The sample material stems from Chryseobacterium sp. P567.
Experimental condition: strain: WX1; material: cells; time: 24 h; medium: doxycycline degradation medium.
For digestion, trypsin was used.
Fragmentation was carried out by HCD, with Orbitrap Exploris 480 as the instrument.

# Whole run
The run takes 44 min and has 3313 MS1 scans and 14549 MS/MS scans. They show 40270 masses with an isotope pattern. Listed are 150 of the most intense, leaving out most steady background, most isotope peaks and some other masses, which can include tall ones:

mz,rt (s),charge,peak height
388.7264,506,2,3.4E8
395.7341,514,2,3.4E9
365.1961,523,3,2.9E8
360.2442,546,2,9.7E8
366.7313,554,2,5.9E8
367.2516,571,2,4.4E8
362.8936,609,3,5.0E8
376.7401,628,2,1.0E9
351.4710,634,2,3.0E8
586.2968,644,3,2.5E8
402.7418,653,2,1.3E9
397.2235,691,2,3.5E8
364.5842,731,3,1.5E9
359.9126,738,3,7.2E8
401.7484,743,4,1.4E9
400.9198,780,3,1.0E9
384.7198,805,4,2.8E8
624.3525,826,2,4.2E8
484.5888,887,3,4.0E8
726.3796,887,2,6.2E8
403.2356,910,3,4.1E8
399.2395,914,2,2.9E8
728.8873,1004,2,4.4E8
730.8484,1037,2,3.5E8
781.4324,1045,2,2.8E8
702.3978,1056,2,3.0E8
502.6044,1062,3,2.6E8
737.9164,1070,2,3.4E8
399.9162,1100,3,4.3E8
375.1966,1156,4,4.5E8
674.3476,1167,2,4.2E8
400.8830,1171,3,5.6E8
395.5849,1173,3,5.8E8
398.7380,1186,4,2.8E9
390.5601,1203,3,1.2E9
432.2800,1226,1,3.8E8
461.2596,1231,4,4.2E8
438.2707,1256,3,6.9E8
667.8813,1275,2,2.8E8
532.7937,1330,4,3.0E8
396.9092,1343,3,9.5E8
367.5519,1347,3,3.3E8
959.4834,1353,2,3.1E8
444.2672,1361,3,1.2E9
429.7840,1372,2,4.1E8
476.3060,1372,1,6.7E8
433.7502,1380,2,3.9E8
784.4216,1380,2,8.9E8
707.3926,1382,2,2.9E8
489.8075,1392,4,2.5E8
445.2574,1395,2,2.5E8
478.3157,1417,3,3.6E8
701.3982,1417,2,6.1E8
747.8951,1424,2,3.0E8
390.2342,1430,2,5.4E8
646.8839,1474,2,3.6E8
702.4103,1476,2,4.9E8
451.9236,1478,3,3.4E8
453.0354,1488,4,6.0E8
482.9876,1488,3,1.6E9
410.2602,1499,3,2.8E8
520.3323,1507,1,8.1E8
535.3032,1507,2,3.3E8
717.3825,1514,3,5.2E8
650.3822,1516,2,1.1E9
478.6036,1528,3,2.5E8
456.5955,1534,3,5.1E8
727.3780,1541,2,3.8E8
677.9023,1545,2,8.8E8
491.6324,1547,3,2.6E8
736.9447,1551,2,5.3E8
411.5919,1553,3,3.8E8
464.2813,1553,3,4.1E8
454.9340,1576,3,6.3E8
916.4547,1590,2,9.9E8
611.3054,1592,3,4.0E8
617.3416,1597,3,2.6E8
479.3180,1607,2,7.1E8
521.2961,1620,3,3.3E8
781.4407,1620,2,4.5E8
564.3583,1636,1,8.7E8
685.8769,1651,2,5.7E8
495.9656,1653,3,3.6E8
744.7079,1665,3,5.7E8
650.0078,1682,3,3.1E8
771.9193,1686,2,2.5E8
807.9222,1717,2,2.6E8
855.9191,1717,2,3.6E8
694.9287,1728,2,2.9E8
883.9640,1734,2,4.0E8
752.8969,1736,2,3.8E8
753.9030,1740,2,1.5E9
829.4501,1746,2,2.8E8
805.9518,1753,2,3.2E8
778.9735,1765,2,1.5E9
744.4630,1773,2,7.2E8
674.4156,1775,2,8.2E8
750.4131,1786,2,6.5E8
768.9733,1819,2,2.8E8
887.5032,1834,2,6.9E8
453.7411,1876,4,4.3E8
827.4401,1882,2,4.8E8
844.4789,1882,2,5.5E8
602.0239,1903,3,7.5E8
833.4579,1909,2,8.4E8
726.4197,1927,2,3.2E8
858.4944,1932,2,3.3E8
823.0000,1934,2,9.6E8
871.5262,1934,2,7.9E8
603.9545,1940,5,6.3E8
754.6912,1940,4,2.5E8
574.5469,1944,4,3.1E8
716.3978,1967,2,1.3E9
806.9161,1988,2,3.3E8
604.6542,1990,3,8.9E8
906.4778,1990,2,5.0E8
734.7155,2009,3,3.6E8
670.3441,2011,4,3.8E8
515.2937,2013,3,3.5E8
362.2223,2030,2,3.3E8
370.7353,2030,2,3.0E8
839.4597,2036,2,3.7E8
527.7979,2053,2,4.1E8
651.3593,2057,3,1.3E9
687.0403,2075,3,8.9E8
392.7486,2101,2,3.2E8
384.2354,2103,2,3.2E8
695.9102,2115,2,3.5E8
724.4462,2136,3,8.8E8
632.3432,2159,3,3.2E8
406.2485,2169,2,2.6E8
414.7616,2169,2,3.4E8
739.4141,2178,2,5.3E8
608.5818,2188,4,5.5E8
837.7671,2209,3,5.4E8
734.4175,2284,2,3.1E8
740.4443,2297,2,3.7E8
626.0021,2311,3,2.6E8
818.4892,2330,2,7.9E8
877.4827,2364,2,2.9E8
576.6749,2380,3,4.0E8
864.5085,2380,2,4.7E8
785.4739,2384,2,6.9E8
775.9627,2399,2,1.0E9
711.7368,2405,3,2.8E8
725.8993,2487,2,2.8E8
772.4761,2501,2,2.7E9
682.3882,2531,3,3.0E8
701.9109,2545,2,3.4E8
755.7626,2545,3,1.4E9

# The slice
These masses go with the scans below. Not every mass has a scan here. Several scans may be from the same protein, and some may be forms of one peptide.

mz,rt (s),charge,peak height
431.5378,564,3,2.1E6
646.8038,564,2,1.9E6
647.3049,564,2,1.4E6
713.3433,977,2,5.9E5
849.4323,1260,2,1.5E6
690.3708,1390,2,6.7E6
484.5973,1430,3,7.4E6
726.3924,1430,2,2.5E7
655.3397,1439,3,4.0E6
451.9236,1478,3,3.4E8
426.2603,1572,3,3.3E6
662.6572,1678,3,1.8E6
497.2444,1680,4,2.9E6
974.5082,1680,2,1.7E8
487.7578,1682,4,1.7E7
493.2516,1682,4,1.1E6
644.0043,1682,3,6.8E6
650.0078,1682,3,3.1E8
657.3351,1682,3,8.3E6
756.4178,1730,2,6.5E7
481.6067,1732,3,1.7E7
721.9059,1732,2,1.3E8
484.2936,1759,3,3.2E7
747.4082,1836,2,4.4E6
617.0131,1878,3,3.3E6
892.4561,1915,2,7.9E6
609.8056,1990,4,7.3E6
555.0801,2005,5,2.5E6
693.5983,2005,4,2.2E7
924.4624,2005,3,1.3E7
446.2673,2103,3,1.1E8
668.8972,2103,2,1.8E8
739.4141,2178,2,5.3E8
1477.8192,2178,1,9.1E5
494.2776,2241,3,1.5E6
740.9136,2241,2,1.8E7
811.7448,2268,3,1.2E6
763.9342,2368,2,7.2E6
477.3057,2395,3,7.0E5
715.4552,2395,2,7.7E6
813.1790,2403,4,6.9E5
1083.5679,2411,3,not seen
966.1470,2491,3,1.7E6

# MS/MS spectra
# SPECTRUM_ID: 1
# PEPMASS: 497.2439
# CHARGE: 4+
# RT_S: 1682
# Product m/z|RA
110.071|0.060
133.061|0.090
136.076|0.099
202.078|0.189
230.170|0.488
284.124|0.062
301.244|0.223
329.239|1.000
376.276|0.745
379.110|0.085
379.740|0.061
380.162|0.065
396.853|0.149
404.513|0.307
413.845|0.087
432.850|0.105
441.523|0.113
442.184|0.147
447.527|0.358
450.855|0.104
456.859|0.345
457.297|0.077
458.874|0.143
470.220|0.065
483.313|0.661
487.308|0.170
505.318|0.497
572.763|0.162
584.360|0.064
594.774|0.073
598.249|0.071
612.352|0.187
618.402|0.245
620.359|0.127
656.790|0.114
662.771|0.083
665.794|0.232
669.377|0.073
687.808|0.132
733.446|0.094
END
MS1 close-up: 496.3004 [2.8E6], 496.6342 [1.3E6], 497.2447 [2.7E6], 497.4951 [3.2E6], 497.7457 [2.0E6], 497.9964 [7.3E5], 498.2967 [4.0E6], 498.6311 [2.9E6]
Fragment matches:
376.276,y1
505.318,y2
618.402,y3
687.808,y10^2
329.239,b1
483.313,b3
612.352,b4
669.377,b5
487.308,y2-H2O
301.244,a1
584.360,a4
284.124,internal PGE
230.170,tag ion
Suggested sequence: (tmt)-VPGEGEGMNTELEK(tmt) plus a calcium ion in place of two protons (+37.947 Da), site not determined
Probability: 90%
Source protein: succinate dehydrogenase (EU348_02085, A0A411DI48, Chryseobacterium indologenes)

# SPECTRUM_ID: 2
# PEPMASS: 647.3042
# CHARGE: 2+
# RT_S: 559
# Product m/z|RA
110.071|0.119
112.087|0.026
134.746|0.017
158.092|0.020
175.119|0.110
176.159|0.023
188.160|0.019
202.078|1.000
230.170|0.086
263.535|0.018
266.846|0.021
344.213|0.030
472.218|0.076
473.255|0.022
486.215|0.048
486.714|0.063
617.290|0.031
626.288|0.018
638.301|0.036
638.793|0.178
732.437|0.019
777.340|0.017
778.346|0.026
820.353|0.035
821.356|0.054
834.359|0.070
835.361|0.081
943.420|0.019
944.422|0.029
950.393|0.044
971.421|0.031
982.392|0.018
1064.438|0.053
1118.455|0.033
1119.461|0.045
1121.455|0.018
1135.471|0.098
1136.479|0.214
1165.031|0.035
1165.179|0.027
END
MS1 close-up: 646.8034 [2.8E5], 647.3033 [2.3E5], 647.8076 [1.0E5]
Fragment matches:
175.119,y1
820.353,y7
344.213,b1
473.255,b2
777.340,b5
834.359,b6
971.421,b7
486.215,b7^2
158.092,y1-NH3
943.420,a7
110.071,immonium H
112.087,immonium R-NH3
230.170,tag ion
486.714,b7^2 M+1
778.346,b5 M+1
821.356,y7 M+1
835.361,b6 M+1
944.422,a7 M+1
Suggested sequence: (tmt)-NESC(cam)GGHFR via the M+1 peak
Probability: 99%
Source protein: succinate dehydrogenase (EU348_02085, A0A411DI48, Chryseobacterium indologenes)

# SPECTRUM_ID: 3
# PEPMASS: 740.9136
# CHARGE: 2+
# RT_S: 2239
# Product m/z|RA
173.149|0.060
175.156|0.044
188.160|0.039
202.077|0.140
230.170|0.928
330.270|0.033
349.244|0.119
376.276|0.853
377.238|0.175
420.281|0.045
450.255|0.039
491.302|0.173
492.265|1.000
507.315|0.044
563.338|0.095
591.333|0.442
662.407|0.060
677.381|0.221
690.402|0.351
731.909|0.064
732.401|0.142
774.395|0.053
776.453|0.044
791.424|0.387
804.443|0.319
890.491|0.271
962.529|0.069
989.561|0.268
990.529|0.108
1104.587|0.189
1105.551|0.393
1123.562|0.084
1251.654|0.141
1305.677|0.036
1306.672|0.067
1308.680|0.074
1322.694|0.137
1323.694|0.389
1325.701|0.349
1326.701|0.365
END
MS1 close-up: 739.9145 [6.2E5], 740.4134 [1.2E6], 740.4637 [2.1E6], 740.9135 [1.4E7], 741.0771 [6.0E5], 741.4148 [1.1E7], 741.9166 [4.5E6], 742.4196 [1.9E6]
Fragment matches:
376.276,y1
491.302,y2
677.381,y3
791.424,y4
890.491,y5
989.561,y6
1104.587,y7
377.238,b1
492.265,b2
591.333,b3
690.402,b4
804.443,b5
990.529,b6
1105.551,b7
774.395,y4-NH3
349.244,a1
563.338,a3
662.407,a4
776.453,a5
962.529,a6
731.909,prec-H2O^2
732.401,prec-NH3^2
230.170,tag ion
Suggested sequence: (tmt)-FDVVNWDK(tmt)
Probability: 99%
Source protein: Superoxide dismutase (EU348_17635, A0A411DRE6, Chryseobacterium indologenes)

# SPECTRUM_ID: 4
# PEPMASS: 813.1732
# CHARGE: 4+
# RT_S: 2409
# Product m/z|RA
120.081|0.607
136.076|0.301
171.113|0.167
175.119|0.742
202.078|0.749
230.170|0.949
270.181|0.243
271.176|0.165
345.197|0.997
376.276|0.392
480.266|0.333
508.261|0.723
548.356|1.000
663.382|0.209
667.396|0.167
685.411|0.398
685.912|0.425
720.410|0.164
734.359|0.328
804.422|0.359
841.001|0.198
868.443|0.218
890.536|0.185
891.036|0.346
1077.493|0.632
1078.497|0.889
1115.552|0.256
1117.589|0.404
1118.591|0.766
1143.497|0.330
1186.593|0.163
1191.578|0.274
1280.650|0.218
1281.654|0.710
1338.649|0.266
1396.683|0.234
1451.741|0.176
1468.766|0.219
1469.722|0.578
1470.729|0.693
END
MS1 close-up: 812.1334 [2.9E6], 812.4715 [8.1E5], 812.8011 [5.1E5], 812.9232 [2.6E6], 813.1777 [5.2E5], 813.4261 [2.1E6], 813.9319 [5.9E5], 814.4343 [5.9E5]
Fragment matches: none
Suggested sequence: no peptide assigned

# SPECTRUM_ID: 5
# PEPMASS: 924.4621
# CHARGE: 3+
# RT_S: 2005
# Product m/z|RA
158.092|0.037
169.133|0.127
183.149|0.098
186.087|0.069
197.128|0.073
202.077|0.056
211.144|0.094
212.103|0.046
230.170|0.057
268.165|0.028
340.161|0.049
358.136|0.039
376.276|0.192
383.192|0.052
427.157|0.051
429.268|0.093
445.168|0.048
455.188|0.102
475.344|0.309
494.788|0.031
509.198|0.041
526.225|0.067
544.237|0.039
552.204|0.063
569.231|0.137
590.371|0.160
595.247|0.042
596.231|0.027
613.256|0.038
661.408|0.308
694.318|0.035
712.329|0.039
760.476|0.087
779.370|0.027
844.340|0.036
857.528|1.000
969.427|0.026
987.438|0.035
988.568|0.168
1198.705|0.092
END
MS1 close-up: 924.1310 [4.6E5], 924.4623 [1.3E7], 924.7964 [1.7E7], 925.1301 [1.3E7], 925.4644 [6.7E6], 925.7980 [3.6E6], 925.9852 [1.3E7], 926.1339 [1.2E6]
Fragment matches:
376.276,y1
475.344,y2
590.371,y3
661.408,y4
760.476,y5
857.528,y6
429.268,y6^2
988.568,y7
494.788,y7^2
1198.705,y9
186.087,b2
358.136,b4
445.168,b5
544.237,b6
427.157,b5-H2O
526.225,b6-H2O
613.256,b7-H2O
712.329,b8-H2O
987.438,b11-H2O
158.092,a2
169.133,internal PV-CO
183.149,internal PL-CO
197.128,internal PV
211.144,internal PL
212.103,internal PN
268.165,internal PVA
340.161,internal PNQ
383.192,internal PVAD
455.188,internal PNQD
569.231,internal PNQDN
230.170,tag ion
Suggested sequence: NADGSVSVSSTPNQDNPLMPVADVK(tmt)
Probability: 99%
Source protein: Superoxide dismutase (EU348_17635, A0A411DRE6, Chryseobacterium indologenes)

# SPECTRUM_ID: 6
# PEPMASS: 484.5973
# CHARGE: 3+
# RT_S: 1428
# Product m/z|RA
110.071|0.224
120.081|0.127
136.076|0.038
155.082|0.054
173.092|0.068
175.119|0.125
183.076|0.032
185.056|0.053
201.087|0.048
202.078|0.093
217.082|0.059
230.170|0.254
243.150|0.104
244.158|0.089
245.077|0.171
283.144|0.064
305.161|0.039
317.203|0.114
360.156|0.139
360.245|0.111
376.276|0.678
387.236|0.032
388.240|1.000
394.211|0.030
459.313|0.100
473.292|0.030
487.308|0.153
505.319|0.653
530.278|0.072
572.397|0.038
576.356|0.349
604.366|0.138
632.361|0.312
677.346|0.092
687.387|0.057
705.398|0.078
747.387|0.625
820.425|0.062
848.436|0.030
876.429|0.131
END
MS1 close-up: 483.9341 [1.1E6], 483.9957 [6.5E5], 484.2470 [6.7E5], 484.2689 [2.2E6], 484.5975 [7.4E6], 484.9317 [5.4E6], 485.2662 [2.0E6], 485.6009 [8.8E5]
Fragment matches:
376.276,y1
505.319,y2
576.356,y3
705.398,y4
820.425,y5
317.203,b1
388.240,b2
632.361,b4
747.387,b5
876.429,b6
487.308,y2-H2O
244.158,y2-H2O^2
687.387,y4-H2O
360.245,a2
604.366,a4
848.436,a6
173.092,internal EA-CO
183.076,internal EA-H2O
201.087,internal EA
217.082,internal DE-CO
245.077,internal DE
360.156,internal PFD
120.081,immonium F
230.170,tag ion
Suggested sequence: (tmt)-SAPFDEAEK(tmt)
Probability: 99%
Source protein: succinate dehydrogenase (EU348_02085, A0A411DI48, Chryseobacterium indologenes)

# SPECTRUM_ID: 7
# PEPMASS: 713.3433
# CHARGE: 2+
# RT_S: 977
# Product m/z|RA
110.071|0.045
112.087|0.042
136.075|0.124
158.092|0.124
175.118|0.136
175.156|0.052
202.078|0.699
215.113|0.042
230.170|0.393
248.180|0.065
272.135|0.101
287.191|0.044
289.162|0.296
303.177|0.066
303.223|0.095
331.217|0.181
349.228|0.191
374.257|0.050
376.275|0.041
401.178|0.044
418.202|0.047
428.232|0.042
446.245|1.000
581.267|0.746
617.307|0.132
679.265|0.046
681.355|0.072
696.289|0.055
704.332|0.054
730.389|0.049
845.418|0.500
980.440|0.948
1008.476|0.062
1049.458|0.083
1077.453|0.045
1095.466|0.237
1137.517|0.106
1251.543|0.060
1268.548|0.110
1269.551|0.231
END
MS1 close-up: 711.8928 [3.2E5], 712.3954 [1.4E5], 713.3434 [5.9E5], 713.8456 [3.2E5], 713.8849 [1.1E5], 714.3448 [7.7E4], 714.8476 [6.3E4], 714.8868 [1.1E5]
Fragment matches:
175.118,y1
289.162,y3
418.202,y4
581.267,y5
696.289,y6
980.440,y9
1095.466,y10
331.217,b1
446.245,b2
617.307,b4
730.389,b5
845.418,b6
1008.476,b7
1137.517,b8
158.092,y1-NH3
215.113,y2-NH3
272.135,y3-NH3
401.178,y4-NH3
679.265,y6-NH3
1077.453,y10-H2O
428.232,b2-H2O
303.223,a1
704.332,prec-H2O^2
112.087,immonium R-NH3
136.075,immonium Y
230.170,tag ion
Suggested sequence: (tmt)-TN(deam)GNIDYEGGR
Probability: 99%
Source protein: SusC/RagA family TonB-linked outer membrane protein (EU348_03050, A0A411DIJ2, Chryseobacterium indologenes)

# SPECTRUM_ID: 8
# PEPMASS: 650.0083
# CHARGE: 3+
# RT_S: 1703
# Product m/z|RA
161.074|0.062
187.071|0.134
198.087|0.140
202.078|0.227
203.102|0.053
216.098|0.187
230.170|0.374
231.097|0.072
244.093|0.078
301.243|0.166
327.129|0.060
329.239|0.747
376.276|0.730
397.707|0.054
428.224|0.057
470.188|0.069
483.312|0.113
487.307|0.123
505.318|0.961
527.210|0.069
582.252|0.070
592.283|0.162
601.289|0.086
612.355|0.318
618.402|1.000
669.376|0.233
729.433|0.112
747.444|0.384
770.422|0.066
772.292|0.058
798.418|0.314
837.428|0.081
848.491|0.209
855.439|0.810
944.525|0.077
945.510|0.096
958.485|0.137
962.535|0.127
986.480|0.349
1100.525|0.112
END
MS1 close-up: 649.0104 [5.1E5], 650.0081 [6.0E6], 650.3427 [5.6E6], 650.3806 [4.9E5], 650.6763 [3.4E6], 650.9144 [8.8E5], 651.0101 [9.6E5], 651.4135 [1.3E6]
Compared with scan 1, this peptide measures about 37.94 Da lighter. Recurring here: that scan's b1, b3, b4, b5, y1, y2 and y3.
Fragment matches:
376.276,y1
505.318,y2
618.402,y3
747.444,y4
848.491,y5
962.535,y6
329.239,b1
483.312,b3
612.355,b4
669.376,b5
798.418,b6
855.439,b7
986.480,b8
1100.525,b9
487.307,y2-H2O
729.433,y4-H2O
944.525,y6-H2O
945.510,y6-NH3
837.428,b7-H2O
301.243,a1
770.422,a6
958.485,a8
187.071,internal GE
198.087,internal NT-H2O
203.102,internal TE-CO
216.098,internal NT
231.097,internal TE
244.093,internal GEG
470.188,internal PGEGE
527.210,internal PGEGEG
230.170,tag ion
Suggested sequence: (tmt)-VPGEGEGMNTELEK(tmt)
Probability: 99%
Source protein: succinate dehydrogenase (EU348_02085, A0A411DI48, Chryseobacterium indologenes)

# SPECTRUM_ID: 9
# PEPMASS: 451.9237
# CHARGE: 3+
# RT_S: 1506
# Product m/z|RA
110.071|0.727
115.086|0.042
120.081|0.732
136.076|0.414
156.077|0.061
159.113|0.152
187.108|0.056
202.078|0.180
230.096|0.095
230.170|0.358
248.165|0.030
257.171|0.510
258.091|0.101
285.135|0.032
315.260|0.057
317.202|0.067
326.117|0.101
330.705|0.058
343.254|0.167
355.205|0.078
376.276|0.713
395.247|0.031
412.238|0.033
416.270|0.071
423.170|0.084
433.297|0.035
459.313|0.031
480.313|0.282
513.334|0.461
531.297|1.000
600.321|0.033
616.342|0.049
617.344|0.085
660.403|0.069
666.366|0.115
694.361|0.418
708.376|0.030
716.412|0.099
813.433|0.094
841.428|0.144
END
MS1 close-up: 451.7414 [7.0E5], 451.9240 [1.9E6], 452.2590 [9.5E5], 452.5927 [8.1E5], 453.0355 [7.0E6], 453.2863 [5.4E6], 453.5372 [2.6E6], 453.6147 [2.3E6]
Fragment matches:
376.276,y1
513.334,y2
257.171,y2^2
660.403,y3
330.705,y3^2
412.238,y4^2
317.202,b1
416.270,b2
531.297,b3
694.361,b4
841.428,b5
666.366,a4
813.433,a5
285.135,internal FH
110.071,immonium H
120.081,immonium F
136.076,immonium Y
230.170,tag ion
Suggested sequence: (tmt)-SVDYFHK(tmt)
Probability: 99%
Source protein: succinate dehydrogenase (EU348_02085, A0A411DI48, Chryseobacterium indologenes)

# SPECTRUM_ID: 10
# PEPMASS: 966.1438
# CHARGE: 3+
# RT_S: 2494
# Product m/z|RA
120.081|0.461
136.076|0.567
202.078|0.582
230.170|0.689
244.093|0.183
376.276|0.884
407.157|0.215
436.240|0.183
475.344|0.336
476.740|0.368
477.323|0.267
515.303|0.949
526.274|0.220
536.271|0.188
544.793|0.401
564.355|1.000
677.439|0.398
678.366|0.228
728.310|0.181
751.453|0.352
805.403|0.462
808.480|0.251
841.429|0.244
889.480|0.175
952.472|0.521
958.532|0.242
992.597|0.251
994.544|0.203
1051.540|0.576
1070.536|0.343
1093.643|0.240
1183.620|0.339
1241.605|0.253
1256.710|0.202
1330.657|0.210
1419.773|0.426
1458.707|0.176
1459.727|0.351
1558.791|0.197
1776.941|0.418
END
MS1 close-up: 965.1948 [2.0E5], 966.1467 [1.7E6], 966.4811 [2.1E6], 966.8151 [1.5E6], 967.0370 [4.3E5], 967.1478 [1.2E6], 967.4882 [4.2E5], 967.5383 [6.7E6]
Fragment matches:
376.276,y1
477.323,y2
564.355,y3
677.439,y4
808.480,y5
994.544,y7
1241.605,y9
805.403,b5
952.472,b6
1051.540,b7
407.157,internal YDQ
120.081,immonium F
136.076,immonium Y
230.170,tag ion
Suggested sequence: (tmt)-SPNYNFVYDQVVSC(cam)GEMISTK(tmt)
Probability: 99%
Source protein: Aspartokinase (EG352_09355, A0A1Z3W3C3, Chryseobacterium indologenes)

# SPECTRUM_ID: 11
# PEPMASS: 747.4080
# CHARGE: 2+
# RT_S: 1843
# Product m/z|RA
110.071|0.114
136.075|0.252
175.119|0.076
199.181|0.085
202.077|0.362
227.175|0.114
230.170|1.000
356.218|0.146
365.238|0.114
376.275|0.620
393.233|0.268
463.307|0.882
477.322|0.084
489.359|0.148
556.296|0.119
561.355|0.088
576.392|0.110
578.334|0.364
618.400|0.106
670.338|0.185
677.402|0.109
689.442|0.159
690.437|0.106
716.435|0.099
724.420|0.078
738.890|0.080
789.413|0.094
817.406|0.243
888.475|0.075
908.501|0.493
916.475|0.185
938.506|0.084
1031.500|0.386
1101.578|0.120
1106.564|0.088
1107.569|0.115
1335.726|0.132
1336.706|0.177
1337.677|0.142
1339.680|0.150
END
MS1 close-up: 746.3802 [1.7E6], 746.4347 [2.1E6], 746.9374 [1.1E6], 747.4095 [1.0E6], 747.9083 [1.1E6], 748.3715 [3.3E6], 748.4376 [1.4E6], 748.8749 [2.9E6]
Fragment matches:
376.275,y1
463.307,y2
578.334,y3
677.402,y4
938.506,y6
1101.578,y7
393.233,b1
556.296,b2
670.338,b3
817.406,b4
916.475,b5
1031.500,b6
365.238,a1
789.413,a4
888.475,a5
738.890,prec-NH3^2
136.075,immonium Y
230.170,tag ion
Suggested sequence: (tmt)-YYNFVN(deam)SK(tmt)
Probability: 99%
Source protein: SusC/RagA family TonB-linked outer membrane protein (EU348_03050, A0A411DIJ2, Chryseobacterium indologenes)

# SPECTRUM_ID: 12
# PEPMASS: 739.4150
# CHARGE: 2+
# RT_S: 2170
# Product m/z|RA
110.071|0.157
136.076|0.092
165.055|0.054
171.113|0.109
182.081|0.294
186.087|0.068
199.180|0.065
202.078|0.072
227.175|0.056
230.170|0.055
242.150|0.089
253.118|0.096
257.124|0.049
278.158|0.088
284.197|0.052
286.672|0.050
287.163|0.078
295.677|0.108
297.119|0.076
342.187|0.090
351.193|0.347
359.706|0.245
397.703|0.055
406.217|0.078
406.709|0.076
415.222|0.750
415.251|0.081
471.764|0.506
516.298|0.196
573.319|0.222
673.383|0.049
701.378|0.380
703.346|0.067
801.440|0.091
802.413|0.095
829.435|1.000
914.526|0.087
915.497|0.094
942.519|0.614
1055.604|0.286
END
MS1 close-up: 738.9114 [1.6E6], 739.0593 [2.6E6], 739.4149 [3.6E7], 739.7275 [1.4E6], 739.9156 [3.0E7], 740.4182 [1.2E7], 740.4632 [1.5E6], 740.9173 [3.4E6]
Fragment matches:
182.081,y1
253.118,y2
415.251,b2
516.298,b3
573.319,b4
701.378,b5
829.435,b6
942.519,b7
1055.604,b8
673.383,a5
801.440,a6
914.526,a7
171.113,internal LG
186.087,internal GQ
199.180,internal LL-CO
227.175,internal LL
242.150,internal QL
257.124,internal QQ
284.197,internal LLG
136.076,immonium Y
230.170,tag ion
Suggested sequence: (tmt)-GQTGQQLLLGAY
Probability: 99%
Source protein: succinate dehydrogenase (EU348_02085, A0A411DI48, Chryseobacterium indologenes)

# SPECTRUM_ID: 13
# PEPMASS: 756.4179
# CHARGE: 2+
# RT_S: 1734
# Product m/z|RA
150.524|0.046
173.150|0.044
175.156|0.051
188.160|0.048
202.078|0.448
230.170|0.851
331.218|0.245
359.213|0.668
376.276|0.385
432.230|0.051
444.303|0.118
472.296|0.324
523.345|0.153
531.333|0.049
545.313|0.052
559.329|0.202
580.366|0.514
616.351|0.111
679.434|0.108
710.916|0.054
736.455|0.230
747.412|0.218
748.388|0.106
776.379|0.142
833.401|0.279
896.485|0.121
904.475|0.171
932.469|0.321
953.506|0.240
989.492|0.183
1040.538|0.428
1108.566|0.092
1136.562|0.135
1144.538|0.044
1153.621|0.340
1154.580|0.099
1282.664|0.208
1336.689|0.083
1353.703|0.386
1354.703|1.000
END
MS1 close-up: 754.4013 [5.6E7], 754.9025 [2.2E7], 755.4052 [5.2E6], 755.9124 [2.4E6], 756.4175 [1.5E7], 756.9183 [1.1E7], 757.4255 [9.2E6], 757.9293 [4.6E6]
Fragment matches:
376.276,y1
523.345,y2
580.366,y3
679.434,y4
736.455,y5
896.485,y6
953.506,y7
1040.538,y8
1153.621,y9
359.213,b1
472.296,b2
559.329,b3
616.351,b4
776.379,b5
833.401,b6
932.469,b7
989.492,b8
1136.562,b9
331.218,a1
444.303,a2
531.333,a3
748.388,a5
904.475,a7
1108.566,a9
747.412,prec-H2O^2
230.170,tag ion
Suggested sequence: (tmt)-ELSGC(cam)GVGFK(tmt)
Probability: 99%
Source protein: Single-stranded-DNA-specific exonuclease RecJ (recJ, A0A1Z3W7H8, Chryseobacterium indologenes)

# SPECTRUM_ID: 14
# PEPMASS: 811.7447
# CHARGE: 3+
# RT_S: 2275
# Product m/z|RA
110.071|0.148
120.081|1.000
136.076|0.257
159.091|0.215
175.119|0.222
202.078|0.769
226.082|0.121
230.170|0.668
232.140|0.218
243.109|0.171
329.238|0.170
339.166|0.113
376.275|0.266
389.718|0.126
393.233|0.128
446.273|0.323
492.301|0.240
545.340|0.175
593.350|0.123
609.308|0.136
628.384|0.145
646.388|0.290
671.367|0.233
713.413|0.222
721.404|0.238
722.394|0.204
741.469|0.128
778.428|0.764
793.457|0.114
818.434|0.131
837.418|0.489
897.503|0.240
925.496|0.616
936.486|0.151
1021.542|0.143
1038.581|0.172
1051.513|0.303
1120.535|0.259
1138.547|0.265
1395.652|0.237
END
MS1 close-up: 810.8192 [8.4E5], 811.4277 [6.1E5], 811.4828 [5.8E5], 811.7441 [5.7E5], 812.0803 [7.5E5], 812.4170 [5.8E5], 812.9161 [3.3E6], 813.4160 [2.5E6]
Fragment matches:
175.119,y1
232.140,y2
446.273,y4
545.340,y5
646.388,y6
793.457,y7
1021.542,y9
1395.652,y13
393.233,b1
492.301,b2
593.350,b3
721.404,b4
778.428,b5
925.496,b6
1038.581,b7
897.503,a6
120.081,immonium F
136.076,immonium Y
230.170,tag ion
Suggested sequence: (tmt)-YVTQGFIGSDDNNFTVTLGR
Probability: 99%
Source protein: Aspartokinase (EG352_09355, A0A1Z3W3C3, Chryseobacterium indologenes)

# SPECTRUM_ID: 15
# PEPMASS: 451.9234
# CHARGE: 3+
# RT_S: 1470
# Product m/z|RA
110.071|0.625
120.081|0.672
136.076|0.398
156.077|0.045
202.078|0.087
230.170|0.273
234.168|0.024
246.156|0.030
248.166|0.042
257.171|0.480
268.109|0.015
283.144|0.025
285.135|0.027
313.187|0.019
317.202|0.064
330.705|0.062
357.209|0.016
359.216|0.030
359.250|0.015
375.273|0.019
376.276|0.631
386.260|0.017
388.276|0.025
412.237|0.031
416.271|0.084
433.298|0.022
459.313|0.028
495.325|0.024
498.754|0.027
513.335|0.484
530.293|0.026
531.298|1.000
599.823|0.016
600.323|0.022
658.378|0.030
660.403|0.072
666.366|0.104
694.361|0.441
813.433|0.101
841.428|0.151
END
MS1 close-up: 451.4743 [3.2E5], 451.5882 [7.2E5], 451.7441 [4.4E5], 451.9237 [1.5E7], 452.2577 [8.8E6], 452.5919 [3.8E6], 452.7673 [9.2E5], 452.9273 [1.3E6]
The same precursor as scan 9. Shared peaks include scan 9's b4, b5, y1, y2, y2^2, y3, y3^2 and y4^2.
Fragment matches:
376.276,y1
513.335,y2
257.171,y2^2
660.403,y3
330.705,y3^2
412.237,y4^2
317.202,b1
416.271,b2
531.298,b3
694.361,b4
841.428,b5
359.250,y1-NH3
495.325,y2-H2O
388.276,a2
666.366,a4
813.433,a5
285.135,internal FH
110.071,immonium H
120.081,immonium F
136.076,immonium Y
230.170,tag ion
Suggested sequence: (tmt)-SVDYFHK(tmt)
Probability: 99%
Source protein: succinate dehydrogenase (EU348_02085, A0A411DI48, Chryseobacterium indologenes)

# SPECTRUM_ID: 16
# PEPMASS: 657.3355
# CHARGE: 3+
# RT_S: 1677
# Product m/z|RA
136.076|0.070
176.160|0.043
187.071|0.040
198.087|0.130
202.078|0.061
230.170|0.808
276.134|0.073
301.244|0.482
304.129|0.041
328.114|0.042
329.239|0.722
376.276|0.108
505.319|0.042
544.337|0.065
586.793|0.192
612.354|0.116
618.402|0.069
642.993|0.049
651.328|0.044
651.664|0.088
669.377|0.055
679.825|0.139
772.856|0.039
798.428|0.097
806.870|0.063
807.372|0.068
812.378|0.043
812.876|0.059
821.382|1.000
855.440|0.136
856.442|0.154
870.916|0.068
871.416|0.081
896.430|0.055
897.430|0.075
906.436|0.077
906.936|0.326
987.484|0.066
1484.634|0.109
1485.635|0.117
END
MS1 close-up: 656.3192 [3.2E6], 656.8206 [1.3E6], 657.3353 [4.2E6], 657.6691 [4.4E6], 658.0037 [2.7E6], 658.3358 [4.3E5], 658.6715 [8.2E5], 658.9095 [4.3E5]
Compared with scan 8, this peptide measures about 21.98 Da heavier. The peaks in common include scan 8's b1, b4, b5, b7, y1, y2 and y3.
Fragment matches:
376.276,y1
505.319,y2
618.402,y3
586.793,y8^2
679.825,y10^2
772.856,y12^2
821.382,y13^2
329.239,b1
612.354,b4
669.377,b5
855.440,b7
812.378,y13-H2O^2
812.876,y13-NH3^2
301.244,a1
651.328,prec-H2O^3
651.664,prec-NH3^3
187.071,internal GE
230.170,tag ion
Suggested sequence: (tmt)-VPGEGEGMNTELEK(tmt), carrying a sodium ion in place of a proton (+21.982 Da) at an undetermined site
Probability: 90%
Source protein: succinate dehydrogenase (EU348_02085, A0A411DI48, Chryseobacterium indologenes)

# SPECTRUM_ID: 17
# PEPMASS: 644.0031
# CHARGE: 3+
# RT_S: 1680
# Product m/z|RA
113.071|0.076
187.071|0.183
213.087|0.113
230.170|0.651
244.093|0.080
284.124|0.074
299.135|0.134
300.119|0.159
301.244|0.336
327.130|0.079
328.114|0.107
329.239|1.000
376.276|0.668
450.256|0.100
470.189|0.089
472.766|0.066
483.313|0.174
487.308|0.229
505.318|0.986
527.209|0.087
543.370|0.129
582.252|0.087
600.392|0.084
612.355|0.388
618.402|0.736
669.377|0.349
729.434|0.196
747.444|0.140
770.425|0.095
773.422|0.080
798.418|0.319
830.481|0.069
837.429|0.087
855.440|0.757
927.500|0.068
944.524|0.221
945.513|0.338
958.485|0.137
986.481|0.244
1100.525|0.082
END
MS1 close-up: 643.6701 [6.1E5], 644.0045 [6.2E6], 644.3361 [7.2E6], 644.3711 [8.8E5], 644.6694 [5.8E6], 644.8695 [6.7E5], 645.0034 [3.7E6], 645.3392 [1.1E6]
Relative to scan 8, the neutral mass is about 18.02 Da lighter. Shared peaks include that scan's b6, b7, b8, b9, y1, y2, y3 and y4. Moved by the same mass: scan 8's y5 to 830.481, y6 to 944.524.
Fragment matches:
376.276,y1
505.318,y2
618.402,y3
747.444,y4
830.481,y5
944.524,y6
472.766,y6^2
329.239,b1
483.313,b3
612.355,b4
669.377,b5
798.418,b6
855.440,b7
986.481,b8
1100.525,b9
487.308,y2-H2O
600.392,y3-H2O
729.434,y4-H2O
927.500,y6-NH3
837.429,b7-H2O
301.244,a1
770.425,a6
958.485,a8
187.071,internal GE
213.087,internal T(-h2o)E
244.093,internal GEG
284.124,internal PGE
327.130,internal NT(-h2o)E
470.189,internal PGEGE
527.209,internal PGEGEG
230.170,tag ion
Suggested sequence: (tmt)-VPGEGEGMNT(-h2o)ELEK(tmt)
Probability: 85%
Source protein: succinate dehydrogenase (EU348_02085, A0A411DI48, Chryseobacterium indologenes)

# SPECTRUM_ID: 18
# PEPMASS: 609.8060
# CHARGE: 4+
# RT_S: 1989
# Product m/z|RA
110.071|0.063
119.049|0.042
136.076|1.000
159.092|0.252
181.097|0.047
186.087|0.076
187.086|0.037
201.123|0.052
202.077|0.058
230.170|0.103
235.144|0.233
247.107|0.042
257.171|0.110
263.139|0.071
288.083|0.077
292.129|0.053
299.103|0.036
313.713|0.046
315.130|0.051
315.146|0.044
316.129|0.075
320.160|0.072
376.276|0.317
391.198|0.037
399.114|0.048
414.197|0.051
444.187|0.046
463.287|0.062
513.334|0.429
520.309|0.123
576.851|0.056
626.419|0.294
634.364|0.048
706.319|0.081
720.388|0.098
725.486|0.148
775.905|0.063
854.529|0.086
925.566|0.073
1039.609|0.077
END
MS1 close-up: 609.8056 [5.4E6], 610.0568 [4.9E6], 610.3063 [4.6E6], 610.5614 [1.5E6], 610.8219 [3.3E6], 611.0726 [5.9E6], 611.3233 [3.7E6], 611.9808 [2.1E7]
Fragment matches:
376.276,y1
513.334,y2
257.171,y2^2
626.419,y3
313.713,y3^2
725.486,y4
854.529,y5
925.566,y6
463.287,y6^2
1039.609,y7
520.309,y7^2
576.851,y8^2
634.364,y9^2
720.388,y11^2
263.139,b2
320.160,b3
391.198,b4
706.319,b6
775.905,y12-NH3^2
235.144,a2
186.087,internal QG
288.083,internal GDD
292.129,internal YQ
315.130,internal NAE
315.146,internal GAW
316.129,internal WE
414.197,internal DINA
444.187,internal GAWE
110.071,immonium H
136.076,immonium Y
159.092,immonium W
230.170,tag ion
Suggested sequence: YVGAWEYQGDDINAEVLHK(tmt)
Probability: 99%
Source protein: succinate dehydrogenase (EU348_02085, A0A411DI48, Chryseobacterium indologenes)

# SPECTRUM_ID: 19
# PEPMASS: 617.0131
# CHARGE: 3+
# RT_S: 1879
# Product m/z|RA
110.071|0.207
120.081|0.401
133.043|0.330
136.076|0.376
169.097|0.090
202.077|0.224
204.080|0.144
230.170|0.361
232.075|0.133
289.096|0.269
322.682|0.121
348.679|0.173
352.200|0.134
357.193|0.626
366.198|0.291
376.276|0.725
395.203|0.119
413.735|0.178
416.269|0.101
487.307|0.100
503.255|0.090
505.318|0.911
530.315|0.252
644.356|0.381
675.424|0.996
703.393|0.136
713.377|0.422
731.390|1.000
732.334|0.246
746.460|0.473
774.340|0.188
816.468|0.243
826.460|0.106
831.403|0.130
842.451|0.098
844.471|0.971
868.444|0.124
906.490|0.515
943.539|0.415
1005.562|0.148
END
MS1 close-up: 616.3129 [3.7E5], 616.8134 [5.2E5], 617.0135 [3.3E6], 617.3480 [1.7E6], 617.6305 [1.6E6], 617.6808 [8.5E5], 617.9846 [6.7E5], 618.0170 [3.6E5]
Fragment matches:
376.276,y1
505.318,y2
675.424,y4
746.460,y5
906.490,y6
1005.562,y7
416.269,b2
530.315,b3
644.356,b4
731.390,b5
844.471,b6
943.539,b7
487.307,y2-H2O
713.377,b5-H2O
826.460,b6-H2O
703.393,a5
204.080,internal C(cam)A-CO
232.075,internal C(cam)A
289.096,internal C(cam)AG
133.043,immonium C(cam)
230.170,tag ion
Suggested sequence: (tmt)-SVNNSLVC(cam)AGLEK(tmt)
Probability: 99%
Source protein: Cyclohex-1-ene-1-carbonyl-CoA dehydrogenase (EU348_08455, A0A411DLF9, Chryseobacterium indologenes)

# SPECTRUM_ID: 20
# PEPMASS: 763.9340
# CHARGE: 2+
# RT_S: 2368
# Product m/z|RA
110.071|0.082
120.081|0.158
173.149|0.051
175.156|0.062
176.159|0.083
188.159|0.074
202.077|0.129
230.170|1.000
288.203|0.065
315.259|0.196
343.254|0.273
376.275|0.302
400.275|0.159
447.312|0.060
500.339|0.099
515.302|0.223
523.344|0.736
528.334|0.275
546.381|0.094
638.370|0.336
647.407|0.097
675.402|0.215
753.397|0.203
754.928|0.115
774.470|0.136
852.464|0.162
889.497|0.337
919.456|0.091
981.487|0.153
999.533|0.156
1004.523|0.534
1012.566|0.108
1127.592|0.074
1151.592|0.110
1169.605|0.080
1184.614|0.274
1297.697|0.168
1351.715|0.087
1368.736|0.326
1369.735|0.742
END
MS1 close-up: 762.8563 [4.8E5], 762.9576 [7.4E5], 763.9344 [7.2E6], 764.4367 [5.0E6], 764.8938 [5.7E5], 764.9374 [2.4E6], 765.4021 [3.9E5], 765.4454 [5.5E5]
Fragment matches:
376.275,y1
523.344,y2
638.370,y3
753.397,y4
852.464,y5
999.533,y6
1127.592,y7
1184.614,y8
343.254,b1
400.275,b2
528.334,b3
675.402,b4
774.470,b5
889.497,b6
1004.523,b7
1151.592,b8
315.259,a1
500.339,a3
647.407,a4
754.928,prec-H2O^2
120.081,immonium F
230.170,tag ion
Suggested sequence: (tmt)-LGQFVDDFK(tmt)
Probability: 99%
Source protein: Single-stranded-DNA-specific exonuclease RecJ (recJ, A0A1Z3W7H8, Chryseobacterium indologenes)

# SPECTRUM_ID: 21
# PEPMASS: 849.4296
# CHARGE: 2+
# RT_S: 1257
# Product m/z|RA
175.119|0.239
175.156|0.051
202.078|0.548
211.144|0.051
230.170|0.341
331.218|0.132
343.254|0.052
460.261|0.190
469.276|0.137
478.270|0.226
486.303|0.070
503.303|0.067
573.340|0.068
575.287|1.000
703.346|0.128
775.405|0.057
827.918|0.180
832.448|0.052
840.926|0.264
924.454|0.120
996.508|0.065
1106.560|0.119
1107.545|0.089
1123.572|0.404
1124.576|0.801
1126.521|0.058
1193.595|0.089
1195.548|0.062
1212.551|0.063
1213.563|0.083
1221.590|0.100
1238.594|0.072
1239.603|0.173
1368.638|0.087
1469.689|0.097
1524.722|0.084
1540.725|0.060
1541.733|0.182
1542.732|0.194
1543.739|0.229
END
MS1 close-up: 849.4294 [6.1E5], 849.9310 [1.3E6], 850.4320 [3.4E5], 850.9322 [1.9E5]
Fragment matches:
175.119,y1
486.303,y4
573.340,y5
832.448,y8
1123.572,y10
1238.594,y11
331.218,b1
460.261,b2
575.287,b3
703.346,b4
1212.551,b9
469.276,y4-NH3
211.144,internal PL
230.170,tag ion
1213.563,b9 M+1
Suggested sequence: (tmt)-TEN(deam)QYSATSPLTR
Probability: 99%
Source protein: SusC/RagA family TonB-linked outer membrane protein (EU348_03050, A0A411DIJ2, Chryseobacterium indologenes)

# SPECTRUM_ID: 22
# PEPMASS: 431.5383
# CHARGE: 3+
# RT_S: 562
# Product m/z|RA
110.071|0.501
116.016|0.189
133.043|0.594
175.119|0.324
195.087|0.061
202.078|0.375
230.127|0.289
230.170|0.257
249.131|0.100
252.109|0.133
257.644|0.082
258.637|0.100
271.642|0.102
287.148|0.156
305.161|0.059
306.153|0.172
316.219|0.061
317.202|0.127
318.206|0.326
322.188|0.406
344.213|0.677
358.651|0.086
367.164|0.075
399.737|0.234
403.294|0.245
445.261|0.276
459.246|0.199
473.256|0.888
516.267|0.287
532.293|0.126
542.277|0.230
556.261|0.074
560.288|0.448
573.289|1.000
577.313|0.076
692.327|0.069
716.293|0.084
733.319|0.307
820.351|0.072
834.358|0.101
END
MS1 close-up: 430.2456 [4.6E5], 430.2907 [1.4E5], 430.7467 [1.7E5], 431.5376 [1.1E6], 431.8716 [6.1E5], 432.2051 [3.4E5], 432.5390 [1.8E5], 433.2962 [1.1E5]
Fragment matches:
175.119,y1
322.188,y2
459.246,y3
230.127,y3^2
516.267,y4
258.637,y4^2
573.289,y5
287.148,y5^2
733.319,y6
367.164,y6^2
820.351,y7
344.213,b1
473.256,b2
560.288,b3
834.358,b6
305.161,y2-NH3
556.261,y5-NH3
716.293,y6-NH3
358.651,y6-NH3^2
542.277,b3-H2O
316.219,a1
445.261,a2
532.293,a3
195.087,internal GH
252.109,internal GGH
110.071,immonium H
133.043,immonium C(cam)
230.170,tag ion
Suggested sequence: (tmt)-NESC(cam)GGHFR
Probability: 99%
Source protein: succinate dehydrogenase (EU348_02085, A0A411DI48, Chryseobacterium indologenes)

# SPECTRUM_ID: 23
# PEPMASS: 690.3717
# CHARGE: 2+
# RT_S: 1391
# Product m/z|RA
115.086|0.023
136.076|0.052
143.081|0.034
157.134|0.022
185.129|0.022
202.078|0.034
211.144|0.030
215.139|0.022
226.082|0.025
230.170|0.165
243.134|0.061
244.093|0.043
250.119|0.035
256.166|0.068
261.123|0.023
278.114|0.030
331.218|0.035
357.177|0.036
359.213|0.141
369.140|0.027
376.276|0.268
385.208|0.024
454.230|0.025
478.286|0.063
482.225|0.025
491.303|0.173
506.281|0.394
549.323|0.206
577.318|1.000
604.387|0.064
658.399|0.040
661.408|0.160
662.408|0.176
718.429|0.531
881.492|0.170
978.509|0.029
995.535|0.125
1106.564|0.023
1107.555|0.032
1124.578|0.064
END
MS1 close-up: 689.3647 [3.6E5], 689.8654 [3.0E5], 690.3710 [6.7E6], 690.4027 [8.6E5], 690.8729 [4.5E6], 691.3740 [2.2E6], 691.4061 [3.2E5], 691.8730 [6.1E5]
Fragment matches:
376.276,y1
491.303,y2
604.387,y3
661.408,y4
718.429,y5
881.492,y6
995.535,y7
1124.578,y8
143.081,b2
256.166,b3
385.208,b4
978.509,y7-NH3
1106.564,y8-H2O
1107.555,y8-NH3
482.225,b5-NH3
115.086,a2
157.134,internal AI-CO
185.129,internal AI
215.139,internal IE-CO
226.082,internal EN-H2O
243.134,internal IE
244.093,internal EN
250.119,internal NY-CO
278.114,internal NY
357.177,internal IEN
136.076,immonium Y
230.170,tag ion
Suggested sequence: AAIENYGGLDK(tmt)
Probability: 99%
Source protein: Superoxide dismutase (EU348_17635, A0A411DRE6, Chryseobacterium indologenes)

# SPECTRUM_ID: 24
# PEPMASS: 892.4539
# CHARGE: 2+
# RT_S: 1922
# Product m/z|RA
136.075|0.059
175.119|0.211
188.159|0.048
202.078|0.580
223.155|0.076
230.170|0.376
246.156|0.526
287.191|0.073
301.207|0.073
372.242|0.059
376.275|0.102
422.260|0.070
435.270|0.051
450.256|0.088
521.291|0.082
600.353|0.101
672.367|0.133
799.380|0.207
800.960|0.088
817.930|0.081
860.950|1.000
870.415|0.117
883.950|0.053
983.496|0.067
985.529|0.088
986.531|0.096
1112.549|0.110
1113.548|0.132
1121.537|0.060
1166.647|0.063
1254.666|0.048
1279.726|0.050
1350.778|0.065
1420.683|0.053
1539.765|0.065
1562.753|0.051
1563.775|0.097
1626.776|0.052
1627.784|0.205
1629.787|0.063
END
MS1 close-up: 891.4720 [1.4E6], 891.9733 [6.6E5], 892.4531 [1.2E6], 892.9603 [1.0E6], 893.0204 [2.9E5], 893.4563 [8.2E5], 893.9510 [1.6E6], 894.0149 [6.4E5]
Fragment matches:
175.119,y1
246.156,y2
672.367,y6
985.529,y9
287.191,b1
450.256,b2
521.291,b3
799.380,b5
870.415,b6
983.496,b7
1112.549,b8
422.260,a2
883.950,prec-NH3^2
136.075,immonium Y
230.170,tag ion
986.531,y9 M+1
1113.548,b8 M+1
Suggested sequence: (tmt)-GYAYDALEPTIDAR
Probability: 99%
Source protein: Superoxide dismutase (EU348_17635, A0A411DRE6, Chryseobacterium indologenes)

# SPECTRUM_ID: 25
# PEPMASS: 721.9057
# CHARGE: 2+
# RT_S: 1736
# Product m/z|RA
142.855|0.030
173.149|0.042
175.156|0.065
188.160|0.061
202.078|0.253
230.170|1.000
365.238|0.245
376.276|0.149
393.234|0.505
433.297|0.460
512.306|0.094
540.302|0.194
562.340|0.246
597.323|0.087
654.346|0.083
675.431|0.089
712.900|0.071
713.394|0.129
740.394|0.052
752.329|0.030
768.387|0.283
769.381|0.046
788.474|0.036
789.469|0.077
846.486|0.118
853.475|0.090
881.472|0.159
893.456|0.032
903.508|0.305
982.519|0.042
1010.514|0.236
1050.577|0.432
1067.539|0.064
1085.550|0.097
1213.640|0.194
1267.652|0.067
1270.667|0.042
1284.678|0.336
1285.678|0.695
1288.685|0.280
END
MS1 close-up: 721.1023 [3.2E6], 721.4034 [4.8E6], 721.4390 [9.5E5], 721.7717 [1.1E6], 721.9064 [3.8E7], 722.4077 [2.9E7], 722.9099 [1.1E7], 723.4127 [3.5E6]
Fragment matches:
376.276,y1
433.297,y2
562.340,y3
675.431,y4
789.469,y5
846.486,y6
903.508,y7
1050.577,y8
393.234,b1
540.302,b2
597.323,b3
654.346,b4
768.387,b5
881.472,b6
1010.514,b7
1067.539,b8
365.238,a1
512.306,a2
740.394,a5
853.475,a6
982.519,a7
712.900,prec-H2O^2
713.394,prec-NH3^2
230.170,tag ion
Suggested sequence: (tmt)-YFGGNIEGK(tmt)
Probability: 99%
Source protein: UDP-glucose 6-dehydrogenase (CRDW_29240, A0ABM8KA82, Chryseobacterium gambrini)

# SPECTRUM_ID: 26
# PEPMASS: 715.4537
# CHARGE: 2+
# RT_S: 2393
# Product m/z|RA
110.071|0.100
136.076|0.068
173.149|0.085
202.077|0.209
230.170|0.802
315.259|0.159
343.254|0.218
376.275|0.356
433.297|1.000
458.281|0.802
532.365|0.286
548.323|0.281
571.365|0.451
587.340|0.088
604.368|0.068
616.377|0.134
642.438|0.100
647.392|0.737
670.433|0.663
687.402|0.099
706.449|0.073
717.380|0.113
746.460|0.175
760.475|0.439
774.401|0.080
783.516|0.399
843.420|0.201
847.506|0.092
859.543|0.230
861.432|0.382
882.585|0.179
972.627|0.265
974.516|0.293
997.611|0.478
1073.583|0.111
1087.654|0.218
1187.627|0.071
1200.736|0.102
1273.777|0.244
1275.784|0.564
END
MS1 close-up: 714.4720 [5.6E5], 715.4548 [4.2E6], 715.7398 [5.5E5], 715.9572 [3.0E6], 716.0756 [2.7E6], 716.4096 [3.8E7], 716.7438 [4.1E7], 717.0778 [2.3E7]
Fragment matches:
376.275,y1
433.297,y2
548.323,y3
647.392,y4
760.475,y5
859.543,y6
972.627,y7
1087.654,y8
343.254,b1
458.281,b2
571.365,b3
670.433,b4
783.516,b5
882.585,b6
997.611,b7
315.259,a1
642.438,a4
706.449,prec-H2O^2
230.170,tag ion
Suggested sequence: (tmt)-LDLVIVDGK(tmt)
Probability: 99%
Source protein: succinate dehydrogenase (EU348_02085, A0A411DI48, Chryseobacterium indologenes)

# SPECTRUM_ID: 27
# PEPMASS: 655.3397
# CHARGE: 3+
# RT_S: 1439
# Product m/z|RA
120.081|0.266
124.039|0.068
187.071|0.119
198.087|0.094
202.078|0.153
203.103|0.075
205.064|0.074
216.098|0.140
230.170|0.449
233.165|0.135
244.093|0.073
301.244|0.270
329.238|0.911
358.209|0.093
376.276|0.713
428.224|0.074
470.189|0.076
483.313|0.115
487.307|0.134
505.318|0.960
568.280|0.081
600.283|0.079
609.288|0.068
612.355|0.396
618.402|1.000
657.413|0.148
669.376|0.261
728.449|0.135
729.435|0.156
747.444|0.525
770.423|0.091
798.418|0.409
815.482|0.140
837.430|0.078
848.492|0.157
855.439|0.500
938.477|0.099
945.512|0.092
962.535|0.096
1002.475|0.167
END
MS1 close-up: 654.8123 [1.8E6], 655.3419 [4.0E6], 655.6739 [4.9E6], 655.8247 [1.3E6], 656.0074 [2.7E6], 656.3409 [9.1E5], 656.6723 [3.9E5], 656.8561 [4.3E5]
Relative to scan 8, this peptide measures about 15.99 Da heavier. Shared peaks include that scan's b6, b7, y1, y2, y3, y4, y5 and y6. Moved by the same mass: that scan's b8 to 1002.475.
Fragment matches:
376.276,y1
505.318,y2
618.402,y3
747.444,y4
848.492,y5
962.535,y6
329.238,b1
483.313,b3
612.355,b4
669.376,b5
798.418,b6
855.439,b7
1002.475,b8
487.307,y2-H2O
729.435,y4-H2O
945.512,y6-NH3
837.430,b7-H2O
938.477,b8-CH4SO
301.244,a1
770.423,a6
187.071,internal GE
198.087,internal NT-H2O
205.064,internal GM(ox)
216.098,internal NT
244.093,internal GEG
470.189,internal PGEGE
230.170,tag ion
Suggested sequence: (tmt)-VPGEGEGM(ox)NTELEK(tmt)
Probability: 99%
Source protein: succinate dehydrogenase (EU348_02085, A0A411DI48, Chryseobacterium indologenes)

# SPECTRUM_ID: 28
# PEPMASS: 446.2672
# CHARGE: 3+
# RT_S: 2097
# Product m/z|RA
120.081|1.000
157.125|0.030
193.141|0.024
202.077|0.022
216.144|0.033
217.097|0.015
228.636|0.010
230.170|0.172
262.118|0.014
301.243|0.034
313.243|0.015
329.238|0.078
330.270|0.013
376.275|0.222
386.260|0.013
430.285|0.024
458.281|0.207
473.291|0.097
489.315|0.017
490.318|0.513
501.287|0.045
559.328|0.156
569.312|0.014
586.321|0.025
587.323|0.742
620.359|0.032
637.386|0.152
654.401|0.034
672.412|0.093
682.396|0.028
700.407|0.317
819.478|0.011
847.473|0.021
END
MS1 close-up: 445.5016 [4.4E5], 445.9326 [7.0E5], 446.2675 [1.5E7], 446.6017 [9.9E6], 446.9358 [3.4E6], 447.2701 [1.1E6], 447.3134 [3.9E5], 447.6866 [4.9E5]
Fragment matches:
376.275,y1
490.318,y2
637.386,y3
329.238,b1
458.281,b2
587.323,b3
700.407,b4
847.473,b5
473.291,y2-NH3
620.359,y3-NH3
569.312,b3-H2O
682.396,b4-H2O
301.243,a1
430.285,a2
559.328,a3
672.412,a4
819.478,a5
262.118,internal FN
120.081,immonium F
230.170,tag ion
Suggested sequence: (tmt)-VEELFNK(tmt)
Probability: 90%
Source protein: Superoxide dismutase (EU348_17635, A0A411DRE6, Chryseobacterium indologenes)

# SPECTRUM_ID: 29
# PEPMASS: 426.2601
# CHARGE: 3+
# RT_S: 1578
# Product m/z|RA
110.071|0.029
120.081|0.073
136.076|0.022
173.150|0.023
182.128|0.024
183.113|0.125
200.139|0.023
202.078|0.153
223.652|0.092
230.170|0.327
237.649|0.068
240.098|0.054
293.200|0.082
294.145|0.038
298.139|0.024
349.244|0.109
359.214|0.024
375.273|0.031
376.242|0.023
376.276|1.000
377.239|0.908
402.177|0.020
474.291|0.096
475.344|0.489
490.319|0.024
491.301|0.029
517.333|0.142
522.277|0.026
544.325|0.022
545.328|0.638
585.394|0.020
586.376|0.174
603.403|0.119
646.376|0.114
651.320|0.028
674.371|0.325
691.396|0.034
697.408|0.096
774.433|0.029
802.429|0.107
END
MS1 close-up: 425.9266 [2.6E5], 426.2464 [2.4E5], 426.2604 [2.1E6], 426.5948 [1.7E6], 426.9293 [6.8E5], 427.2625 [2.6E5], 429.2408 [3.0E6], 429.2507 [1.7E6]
Fragment matches:
376.276,y1
475.344,y2
603.403,y3
377.239,b1
474.291,b2
545.328,b3
674.371,b4
802.429,b5
585.394,y3-H2O
586.376,y3-NH3
349.244,a1
517.333,a3
646.376,a4
774.433,a5
298.139,internal PAE
120.081,immonium F
230.170,tag ion
Suggested sequence: (tmt)-FPAEQVK(tmt)
Probability: 99%
Source protein: Cyclohex-1-ene-1-carbonyl-CoA dehydrogenase (EU348_08455, A0A411DLF9, Chryseobacterium indologenes)

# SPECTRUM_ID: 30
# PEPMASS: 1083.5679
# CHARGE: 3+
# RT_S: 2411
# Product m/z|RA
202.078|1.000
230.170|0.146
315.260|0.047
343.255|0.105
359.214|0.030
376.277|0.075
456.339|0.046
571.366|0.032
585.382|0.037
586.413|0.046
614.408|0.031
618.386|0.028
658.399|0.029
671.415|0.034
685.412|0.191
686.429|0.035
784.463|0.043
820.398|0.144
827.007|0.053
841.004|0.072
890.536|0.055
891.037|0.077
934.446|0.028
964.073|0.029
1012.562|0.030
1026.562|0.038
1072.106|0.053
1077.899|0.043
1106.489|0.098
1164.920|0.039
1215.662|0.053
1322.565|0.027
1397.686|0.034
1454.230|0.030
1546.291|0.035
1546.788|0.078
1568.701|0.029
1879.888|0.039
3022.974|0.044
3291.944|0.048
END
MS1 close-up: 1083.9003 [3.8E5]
Fragment matches:
820.398,y8
1106.489,y11
1322.565,y13
1568.701,y15
1879.888,y18
343.255,b1
456.339,b2
585.382,b3
686.429,b4
1012.562,b6
685.412,b7^2
784.463,b9^2
841.004,b10^2
890.536,b11^2
964.073,b12^2
1072.106,b14^2
315.260,a1
1077.899,prec-NH3^3
618.386,internal YK(tmt)P
230.170,tag ion
891.037,b11^2 M+1
Suggested sequence: (tmt)-LIETYYK(tmt)PTLVFTDGNN(deam)GEMVASAR
Probability: 60%
Competing matches: (tmt)-LIETYYK(tmt)PTLVFTDGN(deam)NGEMVASAR (35%)
The fragments leave the site open.
Source protein: Single-stranded-DNA-specific exonuclease RecJ (recJ, A0A1Z3W7H8, Chryseobacterium indologenes)

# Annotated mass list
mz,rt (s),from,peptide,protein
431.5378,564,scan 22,(tmt)-NESC(cam)GGHFR,succinate dehydrogenase (A0A411DI48)
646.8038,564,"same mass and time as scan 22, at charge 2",(tmt)-NESC(cam)GGHFR,succinate dehydrogenase (A0A411DI48)
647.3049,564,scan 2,(tmt)-NESC(cam)GGHFR via the M+1 peak,succinate dehydrogenase (A0A411DI48)
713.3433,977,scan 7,(tmt)-TN(deam)GNIDYEGGR,SusC/RagA family TonB-linked outer membrane protein (A0A411DIJ2)
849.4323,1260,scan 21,(tmt)-TEN(deam)QYSATSPLTR,SusC/RagA family TonB-linked outer membrane protein (A0A411DIJ2)
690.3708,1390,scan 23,AAIENYGGLDK(tmt),Superoxide dismutase (A0A411DRE6)
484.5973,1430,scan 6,(tmt)-SAPFDEAEK(tmt),succinate dehydrogenase (A0A411DI48)
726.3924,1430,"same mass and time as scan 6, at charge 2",(tmt)-SAPFDEAEK(tmt),succinate dehydrogenase (A0A411DI48)
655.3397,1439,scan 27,(tmt)-VPGEGEGM(ox)NTELEK(tmt),succinate dehydrogenase (A0A411DI48)
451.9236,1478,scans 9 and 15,(tmt)-SVDYFHK(tmt),succinate dehydrogenase (A0A411DI48)
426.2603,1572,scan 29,(tmt)-FPAEQVK(tmt),Cyclohex-1-ene-1-carbonyl-CoA dehydrogenase (A0A411DLF9)
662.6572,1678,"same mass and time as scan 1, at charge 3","(tmt)-VPGEGEGMNTELEK(tmt), carrying a calcium ion in place of two protons (+37.947 Da) at an undetermined site",succinate dehydrogenase (A0A411DI48)
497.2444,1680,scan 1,(tmt)-VPGEGEGMNTELEK(tmt) with a calcium ion in place of two protons (+37.947 Da); the site is not settled,succinate dehydrogenase (A0A411DI48)
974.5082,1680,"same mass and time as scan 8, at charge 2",(tmt)-VPGEGEGMNTELEK(tmt),succinate dehydrogenase (A0A411DI48)
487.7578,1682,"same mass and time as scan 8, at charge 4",(tmt)-VPGEGEGMNTELEK(tmt),succinate dehydrogenase (A0A411DI48)
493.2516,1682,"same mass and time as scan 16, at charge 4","(tmt)-VPGEGEGMNTELEK(tmt) and a sodium ion in place of a proton (+21.982 Da), position not fixed by the fragments",succinate dehydrogenase (A0A411DI48)
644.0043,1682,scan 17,(tmt)-VPGEGEGMNT(-h2o)ELEK(tmt),succinate dehydrogenase (A0A411DI48)
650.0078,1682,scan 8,(tmt)-VPGEGEGMNTELEK(tmt),succinate dehydrogenase (A0A411DI48)
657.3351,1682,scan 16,(tmt)-VPGEGEGMNTELEK(tmt) with a sodium ion in place of a proton (+21.982 Da); the site is not settled,succinate dehydrogenase (A0A411DI48)
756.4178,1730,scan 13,(tmt)-ELSGC(cam)GVGFK(tmt),recJ
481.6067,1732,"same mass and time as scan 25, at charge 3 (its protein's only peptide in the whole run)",(tmt)-YFGGNIEGK(tmt),UDP-glucose 6-dehydrogenase (A0ABM8KA82) (rests on one peptide)
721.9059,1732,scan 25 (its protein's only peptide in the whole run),(tmt)-YFGGNIEGK(tmt),UDP-glucose 6-dehydrogenase (A0ABM8KA82) (rests on one peptide)
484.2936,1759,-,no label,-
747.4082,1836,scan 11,(tmt)-YYNFVN(deam)SK(tmt),SusC/RagA family TonB-linked outer membrane protein (A0A411DIJ2)
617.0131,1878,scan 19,(tmt)-SVNNSLVC(cam)AGLEK(tmt),Cyclohex-1-ene-1-carbonyl-CoA dehydrogenase (A0A411DLF9)
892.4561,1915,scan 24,(tmt)-GYAYDALEPTIDAR,Superoxide dismutase (A0A411DRE6)
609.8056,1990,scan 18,YVGAWEYQGDDINAEVLHK(tmt),succinate dehydrogenase (A0A411DI48)
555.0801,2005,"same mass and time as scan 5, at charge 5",NADGSVSVSSTPNQDNPLMPVADVK(tmt),Superoxide dismutase (A0A411DRE6)
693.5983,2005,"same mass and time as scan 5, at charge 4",NADGSVSVSSTPNQDNPLMPVADVK(tmt),Superoxide dismutase (A0A411DRE6)
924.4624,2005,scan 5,NADGSVSVSSTPNQDNPLMPVADVK(tmt),Superoxide dismutase (A0A411DRE6)
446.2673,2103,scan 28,(tmt)-VEELFNK(tmt),Superoxide dismutase (A0A411DRE6)
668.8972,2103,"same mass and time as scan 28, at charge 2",(tmt)-VEELFNK(tmt),Superoxide dismutase (A0A411DRE6)
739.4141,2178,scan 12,(tmt)-GQTGQQLLLGAY,succinate dehydrogenase (A0A411DI48)
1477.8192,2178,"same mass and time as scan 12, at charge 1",(tmt)-GQTGQQLLLGAY,succinate dehydrogenase (A0A411DI48)
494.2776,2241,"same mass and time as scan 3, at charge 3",(tmt)-FDVVNWDK(tmt),Superoxide dismutase (A0A411DRE6)
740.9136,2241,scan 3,(tmt)-FDVVNWDK(tmt),Superoxide dismutase (A0A411DRE6)
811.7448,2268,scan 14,(tmt)-YVTQGFIGSDDNNFTVTLGR,Aspartokinase (A0A1Z3W3C3)
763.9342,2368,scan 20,(tmt)-LGQFVDDFK(tmt),recJ
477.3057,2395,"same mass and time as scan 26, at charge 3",(tmt)-LDLVIVDGK(tmt),succinate dehydrogenase (A0A411DI48)
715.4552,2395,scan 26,(tmt)-LDLVIVDGK(tmt),succinate dehydrogenase (A0A411DI48)
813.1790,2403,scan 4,no label,-
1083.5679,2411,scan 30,(tmt)-LIETYYK(tmt)PTLVFTDGNN(deam)GEMVASAR (site uncertain),recJ
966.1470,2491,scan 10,(tmt)-SPNYNFVYDQVVSC(cam)GEMISTK(tmt),Aspartokinase (A0A1Z3W3C3)

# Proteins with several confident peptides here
- Scans 1, 2, 6, 8, 9, 12, 15, 16, 17, 18, 22, 26 and 27: 7 peptides of succinate dehydrogenase (EU348_02085, A0A411DI48, Chryseobacterium indologenes). These scans cover residues 161-172, 193-201, 504-512, 529-535, 574-587, 609-617 and 636-654 of its 670 residues.
- Scans 3, 5, 23, 24 and 28: 5 peptides of Superoxide dismutase (EU348_17635, A0A411DRE6, Chryseobacterium indologenes). These scans cover residues 9-22, 97-107, 130-154 and 184-198 of its 198 residues.
- Scans 7, 11 and 21: 3 peptides of SusC/RagA family TonB-linked outer membrane protein (EU348_03050, A0A411DIJ2, Chryseobacterium indologenes). These scans cover residues 322-332, 384-391 and 402-414 of its 949 residues.
- Scans 10 and 14: 2 peptides of Aspartokinase (EG352_09355, A0A1Z3W3C3, Chryseobacterium indologenes). These scans cover residues 104-124 and 175-194 of its 412 residues.
- Scans 13, 20 and 30: 3 peptides of Single-stranded-DNA-specific exonuclease RecJ (recJ, A0A1Z3W7H8, Chryseobacterium indologenes). These scans cover residues 196-205, 370-394 and 530-538 of its 570 residues.
- Scans 19 and 29: 2 peptides of Cyclohex-1-ene-1-carbonyl-CoA dehydrogenase (EU348_08455, A0A411DLF9, Chryseobacterium indologenes). These scans cover residues 37-43 and 88-100 of its 379 residues.